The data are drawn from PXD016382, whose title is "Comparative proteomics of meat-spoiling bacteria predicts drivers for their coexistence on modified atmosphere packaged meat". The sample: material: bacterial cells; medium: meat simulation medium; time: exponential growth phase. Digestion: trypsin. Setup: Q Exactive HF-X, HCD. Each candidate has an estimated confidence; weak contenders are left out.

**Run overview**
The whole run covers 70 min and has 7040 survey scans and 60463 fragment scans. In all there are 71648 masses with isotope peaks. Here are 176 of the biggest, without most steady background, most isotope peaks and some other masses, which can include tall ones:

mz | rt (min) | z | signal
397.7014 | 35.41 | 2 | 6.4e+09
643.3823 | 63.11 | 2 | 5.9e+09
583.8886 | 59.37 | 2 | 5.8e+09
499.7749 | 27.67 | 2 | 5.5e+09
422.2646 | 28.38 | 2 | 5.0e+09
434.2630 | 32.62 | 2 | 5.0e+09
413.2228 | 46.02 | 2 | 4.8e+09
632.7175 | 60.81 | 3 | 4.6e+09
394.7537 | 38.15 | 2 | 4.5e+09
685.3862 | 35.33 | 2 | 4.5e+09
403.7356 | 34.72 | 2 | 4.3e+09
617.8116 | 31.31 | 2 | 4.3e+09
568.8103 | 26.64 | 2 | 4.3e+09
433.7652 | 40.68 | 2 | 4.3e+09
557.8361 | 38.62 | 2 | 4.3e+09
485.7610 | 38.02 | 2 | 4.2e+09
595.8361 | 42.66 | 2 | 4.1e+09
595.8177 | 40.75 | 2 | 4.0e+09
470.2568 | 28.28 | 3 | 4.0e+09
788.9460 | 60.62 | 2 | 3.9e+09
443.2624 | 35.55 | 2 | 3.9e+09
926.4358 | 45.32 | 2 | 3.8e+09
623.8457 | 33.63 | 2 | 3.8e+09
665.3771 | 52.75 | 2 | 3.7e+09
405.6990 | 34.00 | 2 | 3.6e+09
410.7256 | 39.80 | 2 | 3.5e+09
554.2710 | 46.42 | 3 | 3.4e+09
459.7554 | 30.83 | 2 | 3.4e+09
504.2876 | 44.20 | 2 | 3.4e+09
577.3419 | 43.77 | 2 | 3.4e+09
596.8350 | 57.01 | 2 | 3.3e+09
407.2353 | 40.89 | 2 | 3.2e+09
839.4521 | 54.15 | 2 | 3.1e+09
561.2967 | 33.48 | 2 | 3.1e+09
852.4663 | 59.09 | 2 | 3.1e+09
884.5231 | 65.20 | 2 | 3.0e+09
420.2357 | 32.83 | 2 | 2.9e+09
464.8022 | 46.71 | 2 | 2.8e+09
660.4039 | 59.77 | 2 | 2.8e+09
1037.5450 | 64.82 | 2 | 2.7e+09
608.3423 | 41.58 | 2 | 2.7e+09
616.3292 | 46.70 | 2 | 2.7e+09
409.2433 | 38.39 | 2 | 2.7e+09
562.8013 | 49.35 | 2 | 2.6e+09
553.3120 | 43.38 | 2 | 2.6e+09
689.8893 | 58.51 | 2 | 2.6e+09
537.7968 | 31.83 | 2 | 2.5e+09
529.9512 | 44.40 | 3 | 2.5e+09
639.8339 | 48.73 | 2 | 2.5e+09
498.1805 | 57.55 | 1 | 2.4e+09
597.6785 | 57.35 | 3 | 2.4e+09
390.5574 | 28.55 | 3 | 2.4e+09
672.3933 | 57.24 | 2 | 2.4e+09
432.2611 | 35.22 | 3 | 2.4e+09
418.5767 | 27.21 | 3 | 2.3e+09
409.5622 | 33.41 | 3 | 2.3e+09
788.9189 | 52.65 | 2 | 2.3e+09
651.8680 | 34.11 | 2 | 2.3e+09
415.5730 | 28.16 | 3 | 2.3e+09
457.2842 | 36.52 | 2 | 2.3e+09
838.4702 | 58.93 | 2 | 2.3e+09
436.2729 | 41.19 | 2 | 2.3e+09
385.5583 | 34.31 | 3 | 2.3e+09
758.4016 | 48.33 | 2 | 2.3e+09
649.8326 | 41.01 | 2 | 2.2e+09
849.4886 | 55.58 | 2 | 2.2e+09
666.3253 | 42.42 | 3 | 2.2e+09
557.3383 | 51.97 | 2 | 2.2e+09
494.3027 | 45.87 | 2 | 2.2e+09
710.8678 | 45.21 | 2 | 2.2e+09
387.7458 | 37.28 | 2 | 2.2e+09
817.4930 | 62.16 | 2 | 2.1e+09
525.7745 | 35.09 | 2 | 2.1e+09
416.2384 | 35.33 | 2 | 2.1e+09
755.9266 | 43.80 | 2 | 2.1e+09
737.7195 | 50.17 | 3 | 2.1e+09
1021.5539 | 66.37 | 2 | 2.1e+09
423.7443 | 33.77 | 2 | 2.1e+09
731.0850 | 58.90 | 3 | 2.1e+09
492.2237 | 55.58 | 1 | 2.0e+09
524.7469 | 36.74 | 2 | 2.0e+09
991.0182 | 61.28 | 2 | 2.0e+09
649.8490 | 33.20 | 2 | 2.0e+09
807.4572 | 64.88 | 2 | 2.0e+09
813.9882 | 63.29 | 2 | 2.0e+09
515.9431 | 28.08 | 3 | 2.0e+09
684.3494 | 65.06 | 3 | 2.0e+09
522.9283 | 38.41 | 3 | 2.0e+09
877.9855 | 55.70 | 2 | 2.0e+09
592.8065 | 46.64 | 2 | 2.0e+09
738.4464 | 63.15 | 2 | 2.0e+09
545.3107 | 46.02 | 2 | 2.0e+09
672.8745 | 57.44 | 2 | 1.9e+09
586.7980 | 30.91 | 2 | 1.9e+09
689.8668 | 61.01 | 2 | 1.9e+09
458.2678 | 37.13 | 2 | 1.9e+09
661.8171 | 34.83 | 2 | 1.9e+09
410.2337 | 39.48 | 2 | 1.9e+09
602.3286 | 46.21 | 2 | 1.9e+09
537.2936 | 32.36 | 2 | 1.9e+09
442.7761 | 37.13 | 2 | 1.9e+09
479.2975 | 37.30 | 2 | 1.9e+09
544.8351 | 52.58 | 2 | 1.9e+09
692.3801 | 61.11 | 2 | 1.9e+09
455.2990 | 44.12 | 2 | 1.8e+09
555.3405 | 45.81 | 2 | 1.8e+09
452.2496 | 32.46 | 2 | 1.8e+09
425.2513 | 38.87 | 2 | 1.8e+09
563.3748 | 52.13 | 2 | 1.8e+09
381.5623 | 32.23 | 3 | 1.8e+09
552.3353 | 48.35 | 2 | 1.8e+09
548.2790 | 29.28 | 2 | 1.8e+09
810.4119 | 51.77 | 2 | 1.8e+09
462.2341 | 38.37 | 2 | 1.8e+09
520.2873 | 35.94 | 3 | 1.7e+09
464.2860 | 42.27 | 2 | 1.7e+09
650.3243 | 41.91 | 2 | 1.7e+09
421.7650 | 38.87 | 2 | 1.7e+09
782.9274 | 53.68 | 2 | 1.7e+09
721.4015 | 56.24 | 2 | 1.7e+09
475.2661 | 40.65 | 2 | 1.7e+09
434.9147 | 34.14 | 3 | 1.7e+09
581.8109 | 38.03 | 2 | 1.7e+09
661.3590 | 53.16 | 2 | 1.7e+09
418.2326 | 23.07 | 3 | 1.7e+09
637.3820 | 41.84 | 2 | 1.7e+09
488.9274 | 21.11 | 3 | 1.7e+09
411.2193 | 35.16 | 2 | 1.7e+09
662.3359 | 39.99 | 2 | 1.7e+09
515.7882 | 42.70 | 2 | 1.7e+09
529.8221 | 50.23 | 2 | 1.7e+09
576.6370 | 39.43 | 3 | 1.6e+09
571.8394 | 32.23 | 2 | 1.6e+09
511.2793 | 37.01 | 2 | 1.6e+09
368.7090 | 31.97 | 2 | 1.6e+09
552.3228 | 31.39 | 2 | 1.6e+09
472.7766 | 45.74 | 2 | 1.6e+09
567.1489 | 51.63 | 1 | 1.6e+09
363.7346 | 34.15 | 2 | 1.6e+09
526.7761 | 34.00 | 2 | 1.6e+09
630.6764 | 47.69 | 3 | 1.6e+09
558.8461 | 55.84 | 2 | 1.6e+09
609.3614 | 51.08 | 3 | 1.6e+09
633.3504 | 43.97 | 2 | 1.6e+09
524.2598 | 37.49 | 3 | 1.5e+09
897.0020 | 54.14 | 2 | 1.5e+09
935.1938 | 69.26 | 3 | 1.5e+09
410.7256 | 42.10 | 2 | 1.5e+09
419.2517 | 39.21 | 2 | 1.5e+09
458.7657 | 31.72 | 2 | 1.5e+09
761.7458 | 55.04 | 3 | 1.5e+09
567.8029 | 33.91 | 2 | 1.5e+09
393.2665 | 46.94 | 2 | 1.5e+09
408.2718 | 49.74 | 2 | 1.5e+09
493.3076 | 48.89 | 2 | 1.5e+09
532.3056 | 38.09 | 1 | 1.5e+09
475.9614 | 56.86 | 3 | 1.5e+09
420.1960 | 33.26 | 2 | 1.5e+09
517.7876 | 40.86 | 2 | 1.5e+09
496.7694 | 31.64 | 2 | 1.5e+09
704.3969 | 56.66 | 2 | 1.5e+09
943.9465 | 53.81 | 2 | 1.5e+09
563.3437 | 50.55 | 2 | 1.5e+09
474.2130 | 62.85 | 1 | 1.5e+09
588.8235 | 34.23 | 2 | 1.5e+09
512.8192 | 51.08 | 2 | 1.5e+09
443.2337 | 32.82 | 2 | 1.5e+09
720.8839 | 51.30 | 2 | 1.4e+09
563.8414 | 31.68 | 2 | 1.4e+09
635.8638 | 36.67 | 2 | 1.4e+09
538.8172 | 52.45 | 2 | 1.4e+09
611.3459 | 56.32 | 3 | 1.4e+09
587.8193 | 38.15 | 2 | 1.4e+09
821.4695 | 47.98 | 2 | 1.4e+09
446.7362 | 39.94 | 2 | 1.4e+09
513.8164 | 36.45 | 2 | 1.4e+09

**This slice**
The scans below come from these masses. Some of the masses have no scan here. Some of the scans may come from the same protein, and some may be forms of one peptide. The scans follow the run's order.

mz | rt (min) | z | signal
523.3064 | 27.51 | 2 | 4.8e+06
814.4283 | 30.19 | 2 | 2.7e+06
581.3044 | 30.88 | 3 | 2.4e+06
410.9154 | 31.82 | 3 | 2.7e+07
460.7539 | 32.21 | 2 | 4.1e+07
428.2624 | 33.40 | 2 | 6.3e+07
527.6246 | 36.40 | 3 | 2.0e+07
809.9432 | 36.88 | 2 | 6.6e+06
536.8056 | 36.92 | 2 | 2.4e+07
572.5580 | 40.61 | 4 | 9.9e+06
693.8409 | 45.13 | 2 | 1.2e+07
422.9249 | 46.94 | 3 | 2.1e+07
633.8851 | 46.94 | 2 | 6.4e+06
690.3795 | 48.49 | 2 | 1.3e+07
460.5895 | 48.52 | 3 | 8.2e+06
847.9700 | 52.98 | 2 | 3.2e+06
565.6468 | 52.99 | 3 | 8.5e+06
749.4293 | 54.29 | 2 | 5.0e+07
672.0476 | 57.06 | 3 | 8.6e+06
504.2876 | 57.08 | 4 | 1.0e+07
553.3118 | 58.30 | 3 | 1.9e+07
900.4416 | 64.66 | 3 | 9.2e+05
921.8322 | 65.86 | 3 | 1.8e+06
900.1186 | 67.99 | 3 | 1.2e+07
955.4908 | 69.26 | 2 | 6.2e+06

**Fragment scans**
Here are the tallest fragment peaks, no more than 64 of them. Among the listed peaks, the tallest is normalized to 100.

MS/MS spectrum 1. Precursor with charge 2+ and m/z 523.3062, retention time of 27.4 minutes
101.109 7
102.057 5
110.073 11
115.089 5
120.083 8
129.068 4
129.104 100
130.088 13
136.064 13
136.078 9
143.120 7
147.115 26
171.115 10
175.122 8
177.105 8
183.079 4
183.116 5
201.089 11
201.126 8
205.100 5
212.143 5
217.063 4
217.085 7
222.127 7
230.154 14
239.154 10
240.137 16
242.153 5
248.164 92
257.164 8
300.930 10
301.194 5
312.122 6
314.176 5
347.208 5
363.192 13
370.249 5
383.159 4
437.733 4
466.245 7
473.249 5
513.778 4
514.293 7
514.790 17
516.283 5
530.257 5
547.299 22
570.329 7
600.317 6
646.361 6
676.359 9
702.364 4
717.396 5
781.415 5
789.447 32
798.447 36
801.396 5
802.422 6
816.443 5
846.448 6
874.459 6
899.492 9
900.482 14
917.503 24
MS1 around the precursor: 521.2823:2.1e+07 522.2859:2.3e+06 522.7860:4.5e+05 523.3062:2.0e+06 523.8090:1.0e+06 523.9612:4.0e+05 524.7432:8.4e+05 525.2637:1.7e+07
Proposed peptides:
1. KQLEAIDTK 99%
From: ABC transporter (CNY62_05450, A0A1D2KLY8)
Peak labels: a1 101.109 | Imm-E 102.057 | y1-H2O 129.104 | y1-NH3 130.088 | y1 147.115 | internal EA-H2O 183.079 | internal EA 201.089 | internal DT 217.085 | y2-H2O 230.154 | b2-H2O 239.154 | b2-NH3 240.137 | internal QL 242.153 | y2 248.164 | b2 257.164 | internal LEA 314.176 | y3 363.192 | b3 370.249 | parent-H2O 2+ 514.293 | parent-NH3 2+ 514.790 | b5 570.329 | y6 676.359 | b7-NH3 781.415 | y7 789.447 | b7 798.447 | b8 899.492 | y8-NH3 900.482 | y8 917.503

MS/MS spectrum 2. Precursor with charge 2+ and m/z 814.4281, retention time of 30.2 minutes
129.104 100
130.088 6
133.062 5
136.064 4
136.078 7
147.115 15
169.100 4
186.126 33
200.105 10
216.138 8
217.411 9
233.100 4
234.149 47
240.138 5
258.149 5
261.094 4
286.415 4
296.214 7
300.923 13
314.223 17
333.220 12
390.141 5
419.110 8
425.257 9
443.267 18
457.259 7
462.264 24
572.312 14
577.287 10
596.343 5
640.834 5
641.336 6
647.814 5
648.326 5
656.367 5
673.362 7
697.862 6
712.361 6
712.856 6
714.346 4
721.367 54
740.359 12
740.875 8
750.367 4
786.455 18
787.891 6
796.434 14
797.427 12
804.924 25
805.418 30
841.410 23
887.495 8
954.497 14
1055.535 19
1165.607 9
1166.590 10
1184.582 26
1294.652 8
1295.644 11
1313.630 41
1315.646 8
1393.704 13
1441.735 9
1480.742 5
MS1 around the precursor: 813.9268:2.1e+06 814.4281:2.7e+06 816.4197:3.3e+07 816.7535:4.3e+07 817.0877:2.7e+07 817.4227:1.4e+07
Proposed peptides:
1. GKKEETLTYDEVSK picked at isotope +1 99%
From: RNA polymerase sigma factor SigA (sigA, A0A1D2LHL7)
Peak labels: y1-H2O 129.104 | y1-NH3 130.088 | Imm-Y 136.078 | y1 147.115 | b2-NH3 169.100 | b2 186.126 | y2-H2O 216.138 | y2 234.149 | internal KE-H2O 240.138 | internal KE 258.149 | b3-H2O 296.214 | b3 314.223 | y3 333.220 | b4-H2O 425.257 | b4 443.267 | y4 462.264 | b5 572.312 | y5 577.287 | b11 2+ 647.814 | b6 673.362 | y12-H2O 2+ 712.361 | y12-NH3 2+ 712.856 | y12 2+ 721.367 | y6 740.359 | b13 2+ 740.875 | b7 786.455 | parent-H2O 2+ 804.924 | parent-NH3 2+ 805.418 | y7 841.410 | b8 887.495 | y8 954.497 | y9 1055.535 | y10 1184.582 | y11 1313.630 | b12 1393.704 | y12 1441.735 | b13 1480.742

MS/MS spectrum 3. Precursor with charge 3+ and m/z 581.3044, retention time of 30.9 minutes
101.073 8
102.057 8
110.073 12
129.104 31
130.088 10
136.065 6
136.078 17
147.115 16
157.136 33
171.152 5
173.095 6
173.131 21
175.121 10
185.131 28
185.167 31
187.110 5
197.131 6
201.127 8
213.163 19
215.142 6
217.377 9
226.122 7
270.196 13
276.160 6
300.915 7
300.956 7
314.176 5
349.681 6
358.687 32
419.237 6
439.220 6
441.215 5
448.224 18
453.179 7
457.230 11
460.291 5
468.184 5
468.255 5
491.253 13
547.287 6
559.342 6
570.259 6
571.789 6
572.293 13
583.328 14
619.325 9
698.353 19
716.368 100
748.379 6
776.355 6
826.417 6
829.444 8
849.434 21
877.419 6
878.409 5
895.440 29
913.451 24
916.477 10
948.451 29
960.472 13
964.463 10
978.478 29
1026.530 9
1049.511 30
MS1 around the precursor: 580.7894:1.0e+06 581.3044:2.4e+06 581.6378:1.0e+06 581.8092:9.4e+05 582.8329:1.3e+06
Proposed peptides:
1. RIPTDDQSLPQSQEK 99%
From: DUF1189 domain-containing protein (CNY62_01920, A0A1D2LTE8)
Peak labels: Imm-Q 101.073 | Imm-E 102.057 | y1-H2O 129.104 | y1-NH3 130.088 | y1 147.115 | internal SL-CO 173.131 | b3-H2O 2+ 175.121 | internal SL 201.127 | internal PQ 226.122 | b2 270.196 | y2 276.160 | b6 2+ 349.681 | y6 2+ 358.687 | internal PQSQ 441.215 | b8-H2O 2+ 448.224 | b8 2+ 457.230 | y4 491.253 | internal PQSQE 570.259 | b5 583.328 | b6 698.353 | y6 716.368 | b7 826.417 | y7 829.444 | b8-H2O 895.440 | b8 913.451 | y8 916.477 | b9 1026.530

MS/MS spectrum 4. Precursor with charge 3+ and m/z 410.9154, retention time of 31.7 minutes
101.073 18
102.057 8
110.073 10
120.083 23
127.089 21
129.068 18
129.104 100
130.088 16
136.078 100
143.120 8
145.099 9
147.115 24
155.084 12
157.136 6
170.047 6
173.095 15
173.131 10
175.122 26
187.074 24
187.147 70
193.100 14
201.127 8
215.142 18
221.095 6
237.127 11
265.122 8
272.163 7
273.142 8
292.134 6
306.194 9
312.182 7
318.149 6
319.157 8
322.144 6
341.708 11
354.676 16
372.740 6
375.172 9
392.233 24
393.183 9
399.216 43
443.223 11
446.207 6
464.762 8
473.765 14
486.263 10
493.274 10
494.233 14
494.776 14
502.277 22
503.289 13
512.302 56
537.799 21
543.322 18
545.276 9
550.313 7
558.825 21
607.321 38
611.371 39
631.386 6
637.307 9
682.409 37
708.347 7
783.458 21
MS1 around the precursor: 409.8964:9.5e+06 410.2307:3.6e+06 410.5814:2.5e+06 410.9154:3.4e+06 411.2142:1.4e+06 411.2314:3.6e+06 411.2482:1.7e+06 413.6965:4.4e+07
Proposed peptides:
1. LKDELKDLQK picked at isotope +1 90%
From: YtxH domain-containing protein (CNY62_03310, A0A1D2LPN1)
Peak labels: Imm-Q 101.073 | Imm-E 102.057 | y1-H2O 129.104 | y1-NH3 130.088 | y1 147.115 | y6 2+ 372.740 | b4 486.263 | y8 2+ 494.776 | y4 503.289 | y9-NH3 2+ 550.313 | y9 2+ 558.825 | y5 631.386

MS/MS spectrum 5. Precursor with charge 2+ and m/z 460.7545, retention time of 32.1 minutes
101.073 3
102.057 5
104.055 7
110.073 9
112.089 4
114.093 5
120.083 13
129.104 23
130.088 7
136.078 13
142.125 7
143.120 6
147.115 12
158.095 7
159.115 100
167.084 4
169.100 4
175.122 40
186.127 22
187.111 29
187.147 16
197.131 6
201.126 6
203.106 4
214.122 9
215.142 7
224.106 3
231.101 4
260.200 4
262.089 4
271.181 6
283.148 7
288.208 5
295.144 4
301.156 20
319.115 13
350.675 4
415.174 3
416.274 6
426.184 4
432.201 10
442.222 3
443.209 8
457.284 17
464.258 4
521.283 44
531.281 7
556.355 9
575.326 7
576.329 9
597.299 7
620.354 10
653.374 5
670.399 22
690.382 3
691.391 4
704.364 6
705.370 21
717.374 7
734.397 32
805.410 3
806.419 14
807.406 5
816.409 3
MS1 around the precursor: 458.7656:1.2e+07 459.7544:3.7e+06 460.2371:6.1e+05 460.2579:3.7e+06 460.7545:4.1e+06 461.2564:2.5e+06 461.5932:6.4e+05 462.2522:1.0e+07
Proposed peptides:
1. SVNVGGM[Oxidation]LK 99%
From: YtxH domain-containing protein (CNY62_03310, A0A1D2LPN1)
Peak labels: Imm-M 104.055 | y1-H2O 129.104 | y1-NH3 130.088 | y1 147.115 | a2 159.115 | b2-H2O 169.100 | b2 187.111 | internal VGG 214.122 | y2 260.200 | internal GGM[Oxidation] 262.089 | b3-H2O 283.148 | b3 301.156 | y5-CH4SO 457.284 | y4 464.258 | y5 521.283 | y6-CH4SO 556.355 | y6 620.354 | y7-CH4SO 670.399 | y7-NH3 717.374 | y7 734.397

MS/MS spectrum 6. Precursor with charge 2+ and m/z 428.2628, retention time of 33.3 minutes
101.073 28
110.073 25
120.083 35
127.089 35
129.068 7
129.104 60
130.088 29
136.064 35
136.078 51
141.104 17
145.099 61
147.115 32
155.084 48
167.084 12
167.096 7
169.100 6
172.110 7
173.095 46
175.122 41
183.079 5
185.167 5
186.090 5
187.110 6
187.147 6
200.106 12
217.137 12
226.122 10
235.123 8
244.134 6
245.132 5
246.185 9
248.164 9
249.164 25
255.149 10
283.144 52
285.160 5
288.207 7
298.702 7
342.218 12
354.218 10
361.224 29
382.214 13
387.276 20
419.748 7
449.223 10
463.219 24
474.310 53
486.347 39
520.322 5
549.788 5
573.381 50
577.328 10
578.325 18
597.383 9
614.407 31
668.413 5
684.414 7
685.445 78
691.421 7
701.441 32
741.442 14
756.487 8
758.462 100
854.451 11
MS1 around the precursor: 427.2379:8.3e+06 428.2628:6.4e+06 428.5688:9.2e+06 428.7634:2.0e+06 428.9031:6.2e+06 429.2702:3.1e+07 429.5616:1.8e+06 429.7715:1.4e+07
Proposed peptides:
1. NLGPLVSR 85%
From: Type IV secretion system protein VirB4 (KIJ07_07335, A0ABS7V4B7, Leuconostoc gelidum)
Peak labels: y1 175.122 | b3 285.160 | a4 354.218 | y3 361.224 | b4 382.214 | parent-NH3 2+ 419.748 | y4 474.310

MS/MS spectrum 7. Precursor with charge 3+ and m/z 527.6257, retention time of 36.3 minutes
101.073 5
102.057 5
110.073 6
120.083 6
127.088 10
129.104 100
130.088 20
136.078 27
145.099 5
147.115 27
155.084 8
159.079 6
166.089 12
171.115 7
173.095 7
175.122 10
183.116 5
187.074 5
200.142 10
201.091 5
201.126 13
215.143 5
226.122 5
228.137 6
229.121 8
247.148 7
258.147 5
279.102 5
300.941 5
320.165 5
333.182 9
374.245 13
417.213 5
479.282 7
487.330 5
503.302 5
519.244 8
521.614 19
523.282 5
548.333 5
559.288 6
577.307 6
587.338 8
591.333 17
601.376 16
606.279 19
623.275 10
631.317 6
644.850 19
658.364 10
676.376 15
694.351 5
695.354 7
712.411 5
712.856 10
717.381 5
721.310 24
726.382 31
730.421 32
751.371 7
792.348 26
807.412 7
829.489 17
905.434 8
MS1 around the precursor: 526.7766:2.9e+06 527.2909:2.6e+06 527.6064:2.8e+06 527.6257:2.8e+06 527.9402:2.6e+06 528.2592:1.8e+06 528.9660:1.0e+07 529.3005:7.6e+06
Proposed peptides:
1. KYDTDKVENLGGLK picked at isotope +1 99%
From: ABC transporter (CNY62_05450, A0A1D2KLY8)
Peak labels: Imm-E 102.057 | y1-H2O 129.104 | y1-NH3 130.088 | Imm-Y 136.078 | y1 147.115 | internal LGG 228.137 | y4 374.245 | b7-NH3 2+ 417.213 | y5 487.330 | parent-NH3 3+ 521.614 | y11 2+ 587.338 | y6 601.376 | b5 623.275 | y12 2+ 644.850 | y7-H2O 712.411 | b13 2+ 717.381 | y13 2+ 726.382 | y7 730.421 | b6 751.371 | y8 829.489

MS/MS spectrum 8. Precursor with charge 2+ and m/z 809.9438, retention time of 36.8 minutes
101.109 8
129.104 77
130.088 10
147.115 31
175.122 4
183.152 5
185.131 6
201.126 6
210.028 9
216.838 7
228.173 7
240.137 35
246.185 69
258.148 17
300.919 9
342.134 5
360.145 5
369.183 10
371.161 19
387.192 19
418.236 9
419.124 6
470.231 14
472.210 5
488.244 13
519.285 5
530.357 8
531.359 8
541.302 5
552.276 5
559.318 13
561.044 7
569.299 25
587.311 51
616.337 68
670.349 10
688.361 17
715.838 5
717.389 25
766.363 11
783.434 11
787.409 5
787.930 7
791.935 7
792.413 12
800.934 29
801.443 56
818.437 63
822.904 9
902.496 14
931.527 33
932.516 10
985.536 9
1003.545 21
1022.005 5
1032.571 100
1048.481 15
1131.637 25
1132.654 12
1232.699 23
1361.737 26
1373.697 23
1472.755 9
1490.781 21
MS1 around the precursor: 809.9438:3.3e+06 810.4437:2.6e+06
Proposed peptides:
1. KEETVTITTPTGDVK 99%
From: ABC transporter (CNY62_05450, A0A1D2KLY8)
Peak labels: a1 101.109 | y1-H2O 129.104 | y1-NH3 130.088 | y1 147.115 | internal TV 201.126 | y2-H2O 228.173 | b2-H2O 240.137 | y2 246.185 | b2 258.148 | internal EET-H2O 342.134 | internal EET 360.145 | b3-H2O 369.183 | internal PTGD 371.161 | b3 387.192 | y4 418.236 | b4-H2O 470.231 | b4 488.244 | y5 519.285 | a5 559.318 | b5-H2O 569.299 | b5 587.311 | y6 616.337 | b6-H2O 670.349 | b6 688.361 | y7 717.389 | b7-H2O 783.434 | parent-H2O 2+ 800.934 | b7 801.443 | y8 818.437 | b8 902.496 | y9 931.527 | b9-H2O 985.536 | b9 1003.545 | y10 1032.571 | y11 1131.637 | y12 1232.699 | y13 1361.737 | b13 1373.697 | y14 1490.781

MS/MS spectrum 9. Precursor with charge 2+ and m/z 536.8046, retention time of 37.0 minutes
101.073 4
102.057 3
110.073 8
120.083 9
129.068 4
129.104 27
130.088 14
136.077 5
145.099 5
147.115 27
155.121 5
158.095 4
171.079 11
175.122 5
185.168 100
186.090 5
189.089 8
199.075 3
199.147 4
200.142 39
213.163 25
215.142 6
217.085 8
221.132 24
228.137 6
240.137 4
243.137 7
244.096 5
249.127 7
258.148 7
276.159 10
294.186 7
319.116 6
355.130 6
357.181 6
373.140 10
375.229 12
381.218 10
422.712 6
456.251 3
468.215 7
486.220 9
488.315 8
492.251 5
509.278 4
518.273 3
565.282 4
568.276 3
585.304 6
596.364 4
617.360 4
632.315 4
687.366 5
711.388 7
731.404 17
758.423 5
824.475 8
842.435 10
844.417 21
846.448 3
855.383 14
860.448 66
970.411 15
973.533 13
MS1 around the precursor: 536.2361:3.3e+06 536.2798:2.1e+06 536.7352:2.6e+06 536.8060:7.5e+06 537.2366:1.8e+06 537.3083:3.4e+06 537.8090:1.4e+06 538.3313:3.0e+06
Proposed peptides:
1. VIENELVEK 99%
From: ABC transporter (CNY62_05450, A0A1D2KLY8)
Peak labels: Imm-E 102.057 | y1-H2O 129.104 | y1-NH3 130.088 | y1 147.115 | a2 185.168 | b2 213.163 | internal IE-CO 215.142 | internal IE 243.137 | internal EN 244.096 | y2-H2O 258.148 | y2 276.159 | internal ENE-H2O 355.130 | internal IEN 357.181 | internal ENE 373.140 | y3 375.229 | b4 456.251 | y4 488.315 | y5 617.360 | y6 731.404 | y7-H2O 842.435 | y7 860.448 | y8 973.533

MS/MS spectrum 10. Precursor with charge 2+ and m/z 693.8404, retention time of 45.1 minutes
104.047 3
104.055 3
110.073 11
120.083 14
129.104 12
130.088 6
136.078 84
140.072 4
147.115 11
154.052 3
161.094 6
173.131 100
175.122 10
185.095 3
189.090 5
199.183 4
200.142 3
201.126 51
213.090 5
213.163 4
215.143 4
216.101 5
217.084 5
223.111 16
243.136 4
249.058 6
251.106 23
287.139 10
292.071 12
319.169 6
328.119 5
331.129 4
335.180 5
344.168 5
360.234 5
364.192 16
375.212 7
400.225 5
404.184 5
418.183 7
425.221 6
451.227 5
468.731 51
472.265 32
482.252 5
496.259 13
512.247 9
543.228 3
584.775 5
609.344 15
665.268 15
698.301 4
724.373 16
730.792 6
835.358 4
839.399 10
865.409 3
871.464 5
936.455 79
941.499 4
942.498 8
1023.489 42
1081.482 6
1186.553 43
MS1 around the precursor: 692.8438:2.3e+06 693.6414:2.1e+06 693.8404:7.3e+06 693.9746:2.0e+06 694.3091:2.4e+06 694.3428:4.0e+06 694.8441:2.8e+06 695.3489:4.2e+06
Proposed peptides:
1. SIYSPDDIASYR 99%
From: DUF1189 domain-containing protein (CNY62_01920, A0A1D2LTE8)
Peak labels: Imm-Y 136.078 | a2 173.131 | y1 175.122 | internal SP 185.095 | b2 201.126 | internal PD 213.090 | internal YS-CO 223.111 | internal YS 251.106 | internal PDD 328.119 | b3 364.192 | y3 425.221 | b4 451.227 | y8 2+ 468.731 | y4 496.259 | y9 2+ 512.247 | y10-H2O 2+ 584.775 | y5 609.344 | y6 724.373 | y7 839.399 | y8 936.455 | y9 1023.489 | y10 1186.553

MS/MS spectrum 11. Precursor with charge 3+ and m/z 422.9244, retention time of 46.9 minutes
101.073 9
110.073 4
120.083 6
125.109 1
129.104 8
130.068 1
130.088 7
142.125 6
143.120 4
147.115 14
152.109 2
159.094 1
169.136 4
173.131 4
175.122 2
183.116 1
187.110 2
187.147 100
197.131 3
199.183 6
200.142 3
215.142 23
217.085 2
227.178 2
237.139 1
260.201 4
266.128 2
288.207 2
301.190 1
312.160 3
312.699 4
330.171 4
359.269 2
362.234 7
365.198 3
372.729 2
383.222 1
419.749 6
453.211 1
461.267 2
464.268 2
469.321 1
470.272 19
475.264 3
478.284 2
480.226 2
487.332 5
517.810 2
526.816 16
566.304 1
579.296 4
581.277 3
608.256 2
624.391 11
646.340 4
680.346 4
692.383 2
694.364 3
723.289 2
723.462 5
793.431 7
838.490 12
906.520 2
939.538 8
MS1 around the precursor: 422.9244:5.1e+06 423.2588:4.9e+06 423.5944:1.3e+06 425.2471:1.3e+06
Proposed peptides:
1. TLLTDVHQVIK 99%
From: DUF1189 domain-containing protein (CNY62_01920, A0A1D2LTE8)
Peak labels: Imm-Q 101.073 | Imm-H 110.073 | y1-H2O 129.104 | y1-NH3 130.088 | y1 147.115 | a2 187.147 | b2-H2O 197.131 | internal LL-CO 199.183 | b2 215.142 | internal TD 217.085 | internal LL 227.178 | internal VH 237.139 | y2 260.201 | internal HQ 266.128 | internal LTD-H2O 312.160 | y5 2+ 312.699 | internal LTD 330.171 | y3 359.269 | y6 2+ 362.234 | internal VHQ 365.198 | y7 2+ 419.749 | y8-H2O 2+ 461.267 | internal VHQV 464.268 | y4-H2O 469.321 | y8 2+ 470.272 | internal HQVI 478.284 | internal DVHQ 480.226 | y4 487.332 | y9-H2O 2+ 517.810 | y9 2+ 526.816 | y5 624.391 | y6 723.462 | y7 838.490 | y8 939.538

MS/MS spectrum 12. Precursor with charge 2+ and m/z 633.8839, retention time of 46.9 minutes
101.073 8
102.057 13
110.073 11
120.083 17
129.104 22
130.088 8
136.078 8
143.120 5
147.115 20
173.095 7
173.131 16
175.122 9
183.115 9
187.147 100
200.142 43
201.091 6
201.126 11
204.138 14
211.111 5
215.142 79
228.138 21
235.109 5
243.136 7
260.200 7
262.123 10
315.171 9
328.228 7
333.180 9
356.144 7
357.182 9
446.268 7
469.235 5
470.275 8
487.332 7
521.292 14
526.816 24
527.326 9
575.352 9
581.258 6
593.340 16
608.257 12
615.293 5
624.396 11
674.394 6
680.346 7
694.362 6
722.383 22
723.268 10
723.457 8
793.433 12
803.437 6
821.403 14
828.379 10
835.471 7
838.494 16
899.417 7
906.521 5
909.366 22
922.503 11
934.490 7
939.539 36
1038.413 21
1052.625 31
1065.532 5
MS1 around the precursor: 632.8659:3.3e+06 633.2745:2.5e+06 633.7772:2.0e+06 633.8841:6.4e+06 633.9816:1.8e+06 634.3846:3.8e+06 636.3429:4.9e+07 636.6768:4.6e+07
The same neutral mass as scan 11, in a different charge state and at about the same time. Shared peaks include scan 11's y2, y4, y5, y6, y7, y8, y8 2+ and y9 2+.
Proposed peptides:
1. TLLTDVHQVIK 99%
From: DUF1189 domain-containing protein (CNY62_01920, A0A1D2LTE8)
Peak labels: Imm-Q 101.073 | Imm-H 110.073 | y1-H2O 129.104 | y1-NH3 130.088 | y1 147.115 | a2 187.147 | internal QV-CO 200.142 | b2 215.142 | internal QV 228.138 | y2 260.200 | b3 328.228 | y8 2+ 470.275 | y4 487.332 | y9 2+ 526.816 | y5 624.396 | y6 723.457 | y7 838.494 | y8 939.539 | y9 1052.625

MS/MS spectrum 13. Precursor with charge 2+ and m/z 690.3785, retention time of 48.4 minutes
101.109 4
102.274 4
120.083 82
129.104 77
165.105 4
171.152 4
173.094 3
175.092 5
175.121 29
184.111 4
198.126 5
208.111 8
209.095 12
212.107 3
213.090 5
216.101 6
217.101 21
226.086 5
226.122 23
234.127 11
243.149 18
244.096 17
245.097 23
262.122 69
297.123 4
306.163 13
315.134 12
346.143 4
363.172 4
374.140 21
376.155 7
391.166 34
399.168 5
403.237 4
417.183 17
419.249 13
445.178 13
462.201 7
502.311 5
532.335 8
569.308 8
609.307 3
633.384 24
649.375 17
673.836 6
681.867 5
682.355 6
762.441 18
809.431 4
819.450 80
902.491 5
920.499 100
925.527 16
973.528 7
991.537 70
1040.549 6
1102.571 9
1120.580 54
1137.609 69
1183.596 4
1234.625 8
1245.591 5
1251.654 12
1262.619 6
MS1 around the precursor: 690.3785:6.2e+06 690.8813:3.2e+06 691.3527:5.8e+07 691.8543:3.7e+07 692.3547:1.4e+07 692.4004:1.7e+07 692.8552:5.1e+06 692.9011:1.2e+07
Proposed peptides:
1. KNPDYIFVIDR 99%
From: ABC transporter (CNY62_05450, A0A1D2KLY8)
Peak labels: a1 101.109 | Imm-F 120.083 | y1 175.121 | b2-NH3 226.122 | b2 243.149 | internal PDY 376.155 | y3 403.237 | y9 2+ 569.308 | y5 649.375 | parent-NH3 2+ 681.867 | y7 925.527 | y8 1040.549 | y9-NH3 1120.580 | y9 1137.609 | y10-NH3 1234.625 | y10 1251.654
Probable co-eluting peptide: FNEATGETLLMR, 2+, precursor 691.35. Ions: b2 262.122 | y2 306.163 | b3 391.166 | y3 419.249 | b4 462.201 | y4 532.335 | y5 633.384 | y7 819.450 | y8 920.499 | y9 991.537

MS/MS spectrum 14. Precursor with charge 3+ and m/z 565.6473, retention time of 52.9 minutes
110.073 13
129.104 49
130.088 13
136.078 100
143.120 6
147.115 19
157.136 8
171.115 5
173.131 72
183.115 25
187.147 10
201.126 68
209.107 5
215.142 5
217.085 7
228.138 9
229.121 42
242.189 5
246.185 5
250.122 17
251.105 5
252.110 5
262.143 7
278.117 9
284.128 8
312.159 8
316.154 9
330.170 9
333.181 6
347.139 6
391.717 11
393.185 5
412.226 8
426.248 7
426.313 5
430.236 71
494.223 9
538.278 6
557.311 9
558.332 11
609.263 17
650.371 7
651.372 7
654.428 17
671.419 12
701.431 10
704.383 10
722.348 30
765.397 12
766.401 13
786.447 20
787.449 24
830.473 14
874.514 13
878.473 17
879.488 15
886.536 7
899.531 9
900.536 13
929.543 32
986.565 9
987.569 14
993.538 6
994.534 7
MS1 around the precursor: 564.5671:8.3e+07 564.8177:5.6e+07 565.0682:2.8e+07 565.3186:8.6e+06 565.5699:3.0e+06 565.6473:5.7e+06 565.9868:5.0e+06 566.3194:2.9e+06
Proposed peptides:
1. KVVVLDYGVLDTMDK 99%
From: ABC transporter (CNY62_05450, A0A1D2KLY8)
Peak labels: y1-H2O 129.104 | y1-NH3 130.088 | Imm-Y 136.078 | y1 147.115 | y2 262.143 | internal LDT-H2O 312.159 | internal LDT 330.170 | y3 393.185 | b4 426.313 | y5 609.263 | b6 654.428 | y6 722.348 | b14-NH3 2+ 766.401 | b8 874.514

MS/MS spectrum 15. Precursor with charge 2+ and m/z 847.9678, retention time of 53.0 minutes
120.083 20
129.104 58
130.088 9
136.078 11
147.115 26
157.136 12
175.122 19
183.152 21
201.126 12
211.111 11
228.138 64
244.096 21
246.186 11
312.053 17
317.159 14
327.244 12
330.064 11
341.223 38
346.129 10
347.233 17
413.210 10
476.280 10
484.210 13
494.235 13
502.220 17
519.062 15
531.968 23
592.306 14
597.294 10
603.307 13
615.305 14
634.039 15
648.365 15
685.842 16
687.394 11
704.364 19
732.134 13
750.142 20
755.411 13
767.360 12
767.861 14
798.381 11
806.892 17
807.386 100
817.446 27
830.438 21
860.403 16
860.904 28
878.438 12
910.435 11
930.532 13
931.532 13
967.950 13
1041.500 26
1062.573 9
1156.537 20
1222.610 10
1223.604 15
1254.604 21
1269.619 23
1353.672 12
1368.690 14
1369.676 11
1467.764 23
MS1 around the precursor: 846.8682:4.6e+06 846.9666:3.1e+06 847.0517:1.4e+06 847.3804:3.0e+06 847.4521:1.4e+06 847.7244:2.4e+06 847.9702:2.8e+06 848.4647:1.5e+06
Proposed peptides:
1. KVVVLDYGVLDTMDK 99%
From: ABC transporter (CNY62_05450, A0A1D2KLY8)
Peak labels: y1-H2O 129.104 | y1-NH3 130.088 | Imm-Y 136.078 | y1 147.115 | b3 327.244 | y4 494.235 | y8 878.438 | y9 1041.500 | y10 1156.537 | y11 1269.619 | y12 1368.690 | y13 1467.764

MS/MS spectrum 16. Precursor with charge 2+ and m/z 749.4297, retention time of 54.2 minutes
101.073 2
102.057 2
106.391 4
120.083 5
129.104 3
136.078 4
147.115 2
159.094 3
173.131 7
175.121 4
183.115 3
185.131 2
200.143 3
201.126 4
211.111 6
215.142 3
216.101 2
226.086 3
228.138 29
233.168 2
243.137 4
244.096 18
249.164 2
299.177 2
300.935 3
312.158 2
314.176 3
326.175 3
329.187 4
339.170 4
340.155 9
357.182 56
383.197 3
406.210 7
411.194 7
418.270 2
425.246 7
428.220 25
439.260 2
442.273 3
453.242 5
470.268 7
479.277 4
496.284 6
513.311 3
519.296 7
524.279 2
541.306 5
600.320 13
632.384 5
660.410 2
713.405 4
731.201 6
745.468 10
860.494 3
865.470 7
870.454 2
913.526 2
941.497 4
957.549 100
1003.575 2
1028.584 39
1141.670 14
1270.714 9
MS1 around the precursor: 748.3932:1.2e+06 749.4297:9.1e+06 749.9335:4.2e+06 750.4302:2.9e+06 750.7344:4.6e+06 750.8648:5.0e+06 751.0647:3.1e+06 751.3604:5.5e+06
Proposed peptides:
1. INELAPDLIISSGR 99%
From: ABC transporter (CNY62_05450, A0A1D2KLY8)
Peak labels: Imm-E 102.057 | internal IS-CO 173.131 | y1 175.121 | internal IS-H2O 183.115 | internal LA 185.131 | a2 200.143 | internal IS 201.126 | b2-NH3 211.111 | internal EL-CO 215.142 | internal NE-CO 216.101 | internal NE-H2O 226.086 | b2 228.138 | internal EL 243.137 | internal NE 244.096 | internal ELA 314.176 | internal PDL 326.175 | a3 329.187 | b3-H2O 339.170 | b3-NH3 340.155 | b3 357.182 | y4 406.210 | internal NELA 428.220 | internal PDLI 439.260 | a4 442.273 | b4-NH3 453.242 | b4 470.268 | y9 2+ 479.277 | a5 513.311 | y5 519.296 | b5-NH3 524.279 | b5 541.306 | y6 632.384 | y7 745.468 | y8 860.494 | y9 957.549 | y10 1028.584 | y11 1141.670 | y12 1270.714

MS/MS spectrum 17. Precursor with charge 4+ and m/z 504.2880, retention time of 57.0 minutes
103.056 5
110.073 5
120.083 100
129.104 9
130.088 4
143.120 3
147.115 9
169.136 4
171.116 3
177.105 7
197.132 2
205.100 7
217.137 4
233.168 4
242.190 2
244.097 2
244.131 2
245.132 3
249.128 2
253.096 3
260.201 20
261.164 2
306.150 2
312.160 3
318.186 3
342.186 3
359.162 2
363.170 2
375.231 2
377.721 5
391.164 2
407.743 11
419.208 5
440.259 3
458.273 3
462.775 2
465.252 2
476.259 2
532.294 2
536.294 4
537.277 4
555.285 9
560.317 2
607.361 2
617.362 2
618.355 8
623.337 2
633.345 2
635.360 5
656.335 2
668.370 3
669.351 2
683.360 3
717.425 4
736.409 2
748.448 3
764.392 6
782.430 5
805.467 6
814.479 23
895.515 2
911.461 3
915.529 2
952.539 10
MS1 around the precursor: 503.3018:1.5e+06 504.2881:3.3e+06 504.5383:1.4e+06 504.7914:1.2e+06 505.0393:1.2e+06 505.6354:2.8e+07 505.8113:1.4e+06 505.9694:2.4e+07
Proposed peptides:
1. FGLIHDVLGFTPVDKDLK 99%
From: ABC transporter (CNY62_05450, A0A1D2KLY8)
Peak labels: Imm-H 110.073 | Imm-F 120.083 | y1-H2O 129.104 | y1-NH3 130.088 | internal GL-CO 143.120 | y1 147.115 | internal PV-CO 169.136 | internal GL 171.116 | a2 177.105 | internal PV 197.132 | b2 205.100 | y2-H2O 242.190 | internal DK 244.131 | internal FT 249.128 | internal HD 253.096 | y2 260.201 | internal GFT 306.150 | internal PVD 312.160 | b3 318.186 | b6 2+ 342.186 | internal DKD 359.162 | y3 375.231 | y7 2+ 407.743 | internal PVDK 440.259 | y8 2+ 458.273 | internal IHDV 465.252 | internal PVDKD 555.285 | y10 2+ 560.317 | y5 618.355 | internal PVDKDL 668.370 | b6 683.360 | y6 717.425 | b7 782.430 | y7 814.479 | b8 895.515 | y8 915.529 | b9 952.539

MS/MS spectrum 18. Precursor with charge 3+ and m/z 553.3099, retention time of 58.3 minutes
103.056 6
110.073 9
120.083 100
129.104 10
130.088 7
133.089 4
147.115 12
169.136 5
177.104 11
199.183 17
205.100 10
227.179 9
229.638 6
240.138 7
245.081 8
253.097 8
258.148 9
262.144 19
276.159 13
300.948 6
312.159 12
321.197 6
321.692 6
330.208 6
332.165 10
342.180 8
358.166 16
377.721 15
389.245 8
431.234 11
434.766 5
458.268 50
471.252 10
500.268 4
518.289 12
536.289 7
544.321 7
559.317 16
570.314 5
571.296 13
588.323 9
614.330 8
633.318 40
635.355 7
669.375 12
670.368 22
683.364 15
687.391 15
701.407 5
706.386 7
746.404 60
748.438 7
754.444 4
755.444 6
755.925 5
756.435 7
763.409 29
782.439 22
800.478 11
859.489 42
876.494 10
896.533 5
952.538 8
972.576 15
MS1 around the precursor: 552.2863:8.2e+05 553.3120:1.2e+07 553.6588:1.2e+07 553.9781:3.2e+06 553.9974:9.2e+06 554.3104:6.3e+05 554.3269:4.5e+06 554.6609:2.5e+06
Compared with scan 17, the neutral mass is about 356.22 Da lighter. Recurring here: scan 17's b2, b6, b9 and y1. Shifted by that mass, divided by the ion's charge: that scan's y5 to 262.144 (y2 here), y7 to 458.268 (y4 here), y7 2+ to 229.638 (y4 2+ here), y8 to 559.317 (y5 here).
Proposed peptides:
1. FGLIHDVLGFTPVDK 99%
From: ABC transporter (CNY62_05450, A0A1D2KLY8)
Peak labels: Imm-H 110.073 | Imm-F 120.083 | y1-H2O 129.104 | y1-NH3 130.088 | y1 147.115 | a2 177.104 | b2 205.100 | y4 2+ 229.638 | y2 262.144 | internal PVD 312.159 | y4 458.268 | y5 559.317 | y11 2+ 614.330 | b6 683.364 | y6 706.386 | y14 2+ 755.925 | y7 763.409 | y8 876.494 | b9 952.538

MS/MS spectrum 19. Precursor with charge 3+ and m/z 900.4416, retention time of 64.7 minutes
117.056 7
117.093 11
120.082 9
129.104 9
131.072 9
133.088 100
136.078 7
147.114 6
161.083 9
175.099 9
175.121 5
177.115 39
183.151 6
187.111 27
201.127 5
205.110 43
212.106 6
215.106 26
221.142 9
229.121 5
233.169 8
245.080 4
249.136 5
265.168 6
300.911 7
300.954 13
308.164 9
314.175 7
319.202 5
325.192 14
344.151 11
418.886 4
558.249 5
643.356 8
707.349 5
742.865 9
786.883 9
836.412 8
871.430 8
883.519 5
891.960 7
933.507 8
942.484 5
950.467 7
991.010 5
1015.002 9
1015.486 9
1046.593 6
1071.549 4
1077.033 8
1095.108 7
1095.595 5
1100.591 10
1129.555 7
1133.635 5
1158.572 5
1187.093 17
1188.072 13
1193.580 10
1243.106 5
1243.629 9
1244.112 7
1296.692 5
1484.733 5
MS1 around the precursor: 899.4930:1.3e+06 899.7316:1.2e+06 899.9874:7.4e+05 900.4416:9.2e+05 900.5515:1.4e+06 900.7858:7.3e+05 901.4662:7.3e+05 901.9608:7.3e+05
Proposed peptides:
1. DVVEDIEEVVGNWN[Deamidated]QSIEPDKQR 50%
2. DVVEDIEEVVGN[Deamidated]WNQSIEPDKQR 40%
From: YtxH domain-containing protein (CNY62_03310, A0A1D2LPN1)
Peak labels (first sequence): y1 175.121 | a2 187.111 | b2 215.106 | b3 314.175 | internal VED 344.151 | b5 558.249 | y5 643.356 | y13 2+ 786.883 | y14 2+ 836.412 | y16 2+ 950.467 | y17 2+ 1015.002 | y18 2+ 1071.549 | y9 1100.591 | y20 2+ 1193.580 | y21 2+ 1243.106 | b13 1484.733

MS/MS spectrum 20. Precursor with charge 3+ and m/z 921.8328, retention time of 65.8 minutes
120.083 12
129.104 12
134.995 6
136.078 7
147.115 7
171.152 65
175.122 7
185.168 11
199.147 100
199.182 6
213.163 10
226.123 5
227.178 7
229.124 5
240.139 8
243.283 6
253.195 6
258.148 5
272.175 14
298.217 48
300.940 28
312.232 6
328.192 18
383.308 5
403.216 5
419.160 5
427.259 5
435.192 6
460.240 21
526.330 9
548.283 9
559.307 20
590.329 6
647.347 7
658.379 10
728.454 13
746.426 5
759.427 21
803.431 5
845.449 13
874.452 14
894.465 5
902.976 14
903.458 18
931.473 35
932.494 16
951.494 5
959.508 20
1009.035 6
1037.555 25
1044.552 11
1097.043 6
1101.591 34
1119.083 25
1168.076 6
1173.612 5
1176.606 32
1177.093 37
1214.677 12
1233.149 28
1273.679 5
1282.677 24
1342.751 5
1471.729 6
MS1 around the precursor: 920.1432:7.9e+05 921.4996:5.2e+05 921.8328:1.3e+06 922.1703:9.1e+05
Proposed peptides:
1. VVVLDYGVLDTMDKLGLGDTVVGMPR picked at isotope +1 99%
From: ABC transporter (CNY62_05450, A0A1D2KLY8)
Peak labels: Imm-Y 136.078 | a2 171.152 | y1 175.122 | internal VL-CO 185.168 | b2 199.147 | internal VL 213.163 | y2 272.175 | b3 298.217 | internal VVL 312.232 | internal VLD 328.192 | y3 403.216 | internal VVLD 427.259 | internal DYGV 435.192 | y4 460.240 | b5 526.330 | y5 559.307 | y6 658.379 | b7 746.426 | y7 759.427 | y16 2+ 845.449 | y8 874.452 | y17-NH3 2+ 894.465 | y17 2+ 902.976 | y9 931.473 | y18 2+ 959.508 | y19 2+ 1009.035 | y20 2+ 1037.555 | y10 1044.552 | y11 1101.591 | y21 2+ 1119.083 | y22-NH3 2+ 1168.076 | y22 2+ 1176.606 | y12 1214.677 | y23 2+ 1233.149 | y24-H2O 2+ 1273.679 | y24 2+ 1282.677 | y13 1342.751

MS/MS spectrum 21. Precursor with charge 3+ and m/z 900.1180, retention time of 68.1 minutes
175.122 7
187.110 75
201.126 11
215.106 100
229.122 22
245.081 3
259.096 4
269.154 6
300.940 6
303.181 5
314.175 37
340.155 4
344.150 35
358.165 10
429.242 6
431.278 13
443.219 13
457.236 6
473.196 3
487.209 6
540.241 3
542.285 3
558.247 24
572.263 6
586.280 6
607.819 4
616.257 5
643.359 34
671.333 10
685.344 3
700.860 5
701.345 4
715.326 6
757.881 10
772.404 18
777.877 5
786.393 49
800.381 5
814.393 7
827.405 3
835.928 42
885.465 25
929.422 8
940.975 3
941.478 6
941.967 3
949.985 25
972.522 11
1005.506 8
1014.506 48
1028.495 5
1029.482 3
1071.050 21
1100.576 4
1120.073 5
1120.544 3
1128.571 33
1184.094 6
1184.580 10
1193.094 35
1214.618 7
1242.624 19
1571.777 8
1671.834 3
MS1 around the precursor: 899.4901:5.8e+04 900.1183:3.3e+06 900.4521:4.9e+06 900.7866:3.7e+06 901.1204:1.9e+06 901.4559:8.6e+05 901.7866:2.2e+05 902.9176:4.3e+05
Proposed peptides:
1. DVVEDIEEVVGNWNQSIEPDKQR 99%
From: YtxH domain-containing protein (CNY62_03310, A0A1D2LPN1)
Peak labels: y1 175.122 | a2 187.110 | internal SI 201.126 | b2 215.106 | internal VE 229.122 | internal ED 245.081 | internal EE 259.096 | y2 303.181 | b3 314.175 | internal EDI-H2O 340.155 | internal VED 344.150 | internal EDI 358.165 | y3 431.278 | b4 443.219 | internal VEDI 457.236 | internal EDIE 487.209 | b5-H2O 540.241 | y9-NH3 2+ 542.285 | b5 558.247 | y10 2+ 607.819 | y5 643.359 | b6 671.333 | y11 2+ 700.860 | y12 2+ 757.881 | y6 772.404 | y13-NH3 2+ 777.877 | y13 2+ 786.393 | b7 800.381 | y14-NH3 2+ 827.405 | y14 2+ 835.928 | y15 2+ 885.465 | b8 929.422 | y16-H2O 2+ 940.975 | y16-NH3 2+ 941.478 | y16 2+ 949.985 | y8 972.522 | y17-H2O 2+ 1005.506 | y17 2+ 1014.506 | b9 1028.495 | y18 2+ 1071.050 | y9 1100.576 | y19 2+ 1128.571 | b11 1184.580 | y20 2+ 1193.094 | y10 1214.618 | y21 2+ 1242.624 | y13 1571.777

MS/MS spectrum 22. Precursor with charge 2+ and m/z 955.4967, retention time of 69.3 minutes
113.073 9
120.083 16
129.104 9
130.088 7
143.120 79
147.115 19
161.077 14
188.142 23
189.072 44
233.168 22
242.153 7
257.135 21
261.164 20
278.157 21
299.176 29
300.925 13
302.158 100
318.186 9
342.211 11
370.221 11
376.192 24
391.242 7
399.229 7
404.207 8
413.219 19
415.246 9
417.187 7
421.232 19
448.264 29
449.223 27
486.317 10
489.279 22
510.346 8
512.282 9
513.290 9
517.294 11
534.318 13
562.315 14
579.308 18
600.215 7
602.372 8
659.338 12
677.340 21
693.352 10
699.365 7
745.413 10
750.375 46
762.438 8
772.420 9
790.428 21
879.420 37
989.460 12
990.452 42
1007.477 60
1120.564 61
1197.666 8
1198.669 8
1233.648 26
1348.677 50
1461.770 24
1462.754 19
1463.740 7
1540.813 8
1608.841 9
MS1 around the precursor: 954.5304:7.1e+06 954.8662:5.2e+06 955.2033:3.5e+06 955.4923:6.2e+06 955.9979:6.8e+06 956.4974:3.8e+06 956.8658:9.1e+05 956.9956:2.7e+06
Proposed peptides:
1. GMLFLDLIQEGNMGLMK 99%
From: RNA polymerase sigma factor SigA (sigA, A0A1D2LHL7)
Peak labels: Imm-F 120.083 | y1-H2O 129.104 | y1-NH3 130.088 | y1 147.115 | a2 161.077 | b2 189.072 | internal LF-CO 233.168 | internal IQ 242.153 | internal LF 261.164 | y2 278.157 | b3 302.158 | internal FLD 376.192 | y3 391.242 | a4 421.232 | y4 448.264 | b4 449.223 | internal LFLD 489.279 | a5 534.318 | b5 562.315 | y5 579.308 | b6-H2O 659.338 | b6 677.340 | y6 693.352 | y7 750.375 | b7-H2O 772.420 | b7 790.428 | y8 879.420 | y9-H2O 989.460 | y9-NH3 990.452 | y9 1007.477 | y10 1120.564 | y11 1233.648 | y12 1348.677 | y13 1461.770 | y14 1608.841

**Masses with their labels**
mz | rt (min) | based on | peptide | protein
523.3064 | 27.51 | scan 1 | KQLEAIDTK | ABC transporter (A0A1D2KLY8)
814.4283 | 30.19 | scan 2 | GKKEETLTYDEVSK picked at isotope +1 | sigA
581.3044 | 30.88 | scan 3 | RIPTDDQSLPQSQEK | DUF1189 domain-containing protein (A0A1D2LTE8)
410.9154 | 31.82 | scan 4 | LKDELKDLQK picked at isotope +1 | YtxH domain-containing protein (A0A1D2LPN1)
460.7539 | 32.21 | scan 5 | SVNVGGM[Oxidation]LK | YtxH domain-containing protein (A0A1D2LPN1)
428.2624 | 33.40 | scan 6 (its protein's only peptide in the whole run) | NLGPLVSR | Type IV secretion system protein VirB4 (A0ABS7V4B7) (rests on one peptide)
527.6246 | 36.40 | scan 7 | KYDTDKVENLGGLK picked at isotope +1 | ABC transporter (A0A1D2KLY8)
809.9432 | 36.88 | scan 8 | KEETVTITTPTGDVK | ABC transporter (A0A1D2KLY8)
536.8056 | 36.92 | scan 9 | VIENELVEK | ABC transporter (A0A1D2KLY8)
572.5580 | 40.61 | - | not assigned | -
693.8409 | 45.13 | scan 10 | SIYSPDDIASYR | DUF1189 domain-containing protein (A0A1D2LTE8)
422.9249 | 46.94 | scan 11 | TLLTDVHQVIK | DUF1189 domain-containing protein (A0A1D2LTE8)
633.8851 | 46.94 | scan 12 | TLLTDVHQVIK | DUF1189 domain-containing protein (A0A1D2LTE8)
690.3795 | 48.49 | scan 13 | KNPDYIFVIDR | ABC transporter (A0A1D2KLY8)
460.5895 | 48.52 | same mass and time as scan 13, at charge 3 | KNPDYIFVIDR | ABC transporter (A0A1D2KLY8)
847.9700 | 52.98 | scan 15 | KVVVLDYGVLDTMDK | ABC transporter (A0A1D2KLY8)
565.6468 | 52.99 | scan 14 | KVVVLDYGVLDTMDK | ABC transporter (A0A1D2KLY8)
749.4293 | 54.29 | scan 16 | INELAPDLIISSGR | ABC transporter (A0A1D2KLY8)
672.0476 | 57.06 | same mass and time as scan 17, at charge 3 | FGLIHDVLGFTPVDKDLK | ABC transporter (A0A1D2KLY8)
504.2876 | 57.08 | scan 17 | FGLIHDVLGFTPVDKDLK | ABC transporter (A0A1D2KLY8)
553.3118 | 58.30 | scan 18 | FGLIHDVLGFTPVDK | ABC transporter (A0A1D2KLY8)
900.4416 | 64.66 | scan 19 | DVVEDIEEVVGNWN[Deamidated]QSIEPDKQR (site uncertain) | YtxH domain-containing protein (A0A1D2LPN1)
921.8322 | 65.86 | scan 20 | VVVLDYGVLDTMDKLGLGDTVVGMPR picked at isotope +1 | ABC transporter (A0A1D2KLY8)
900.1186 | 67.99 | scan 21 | DVVEDIEEVVGNWNQSIEPDKQR | YtxH domain-containing protein (A0A1D2LPN1)
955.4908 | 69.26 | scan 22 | GMLFLDLIQEGNMGLMK | sigA

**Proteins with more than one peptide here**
- Scans 1, 7, 8, 9, 13, 14, 15, 16, 17, 18 and 20: 10 peptides of ABC transporter (CNY62_05450, A0A1D2KLY8). These scans cover residues 31-45, 52-78, 87-100, 107-120, 167-175, 208-225, 241-251 and 264-272 of its 312 residues.
- Scans 2 and 22: 2 peptides of RNA polymerase sigma factor SigA (sigA, A0A1D2LHL7). These scans cover residues 23-36 and 148-164 of its 362 residues.
- Scans 3, 10, 11 and 12: 3 peptides of DUF1189 domain-containing protein (CNY62_01920, A0A1D2LTE8). These scans cover residues 10-21, 53-63 and 251-265 of its 265 residues.
- Scans 4, 5, 19 and 21: 3 peptides of YtxH domain-containing protein (CNY62_03310, A0A1D2LPN1). These scans cover residues 40-48 and 74-106 of its 117 residues.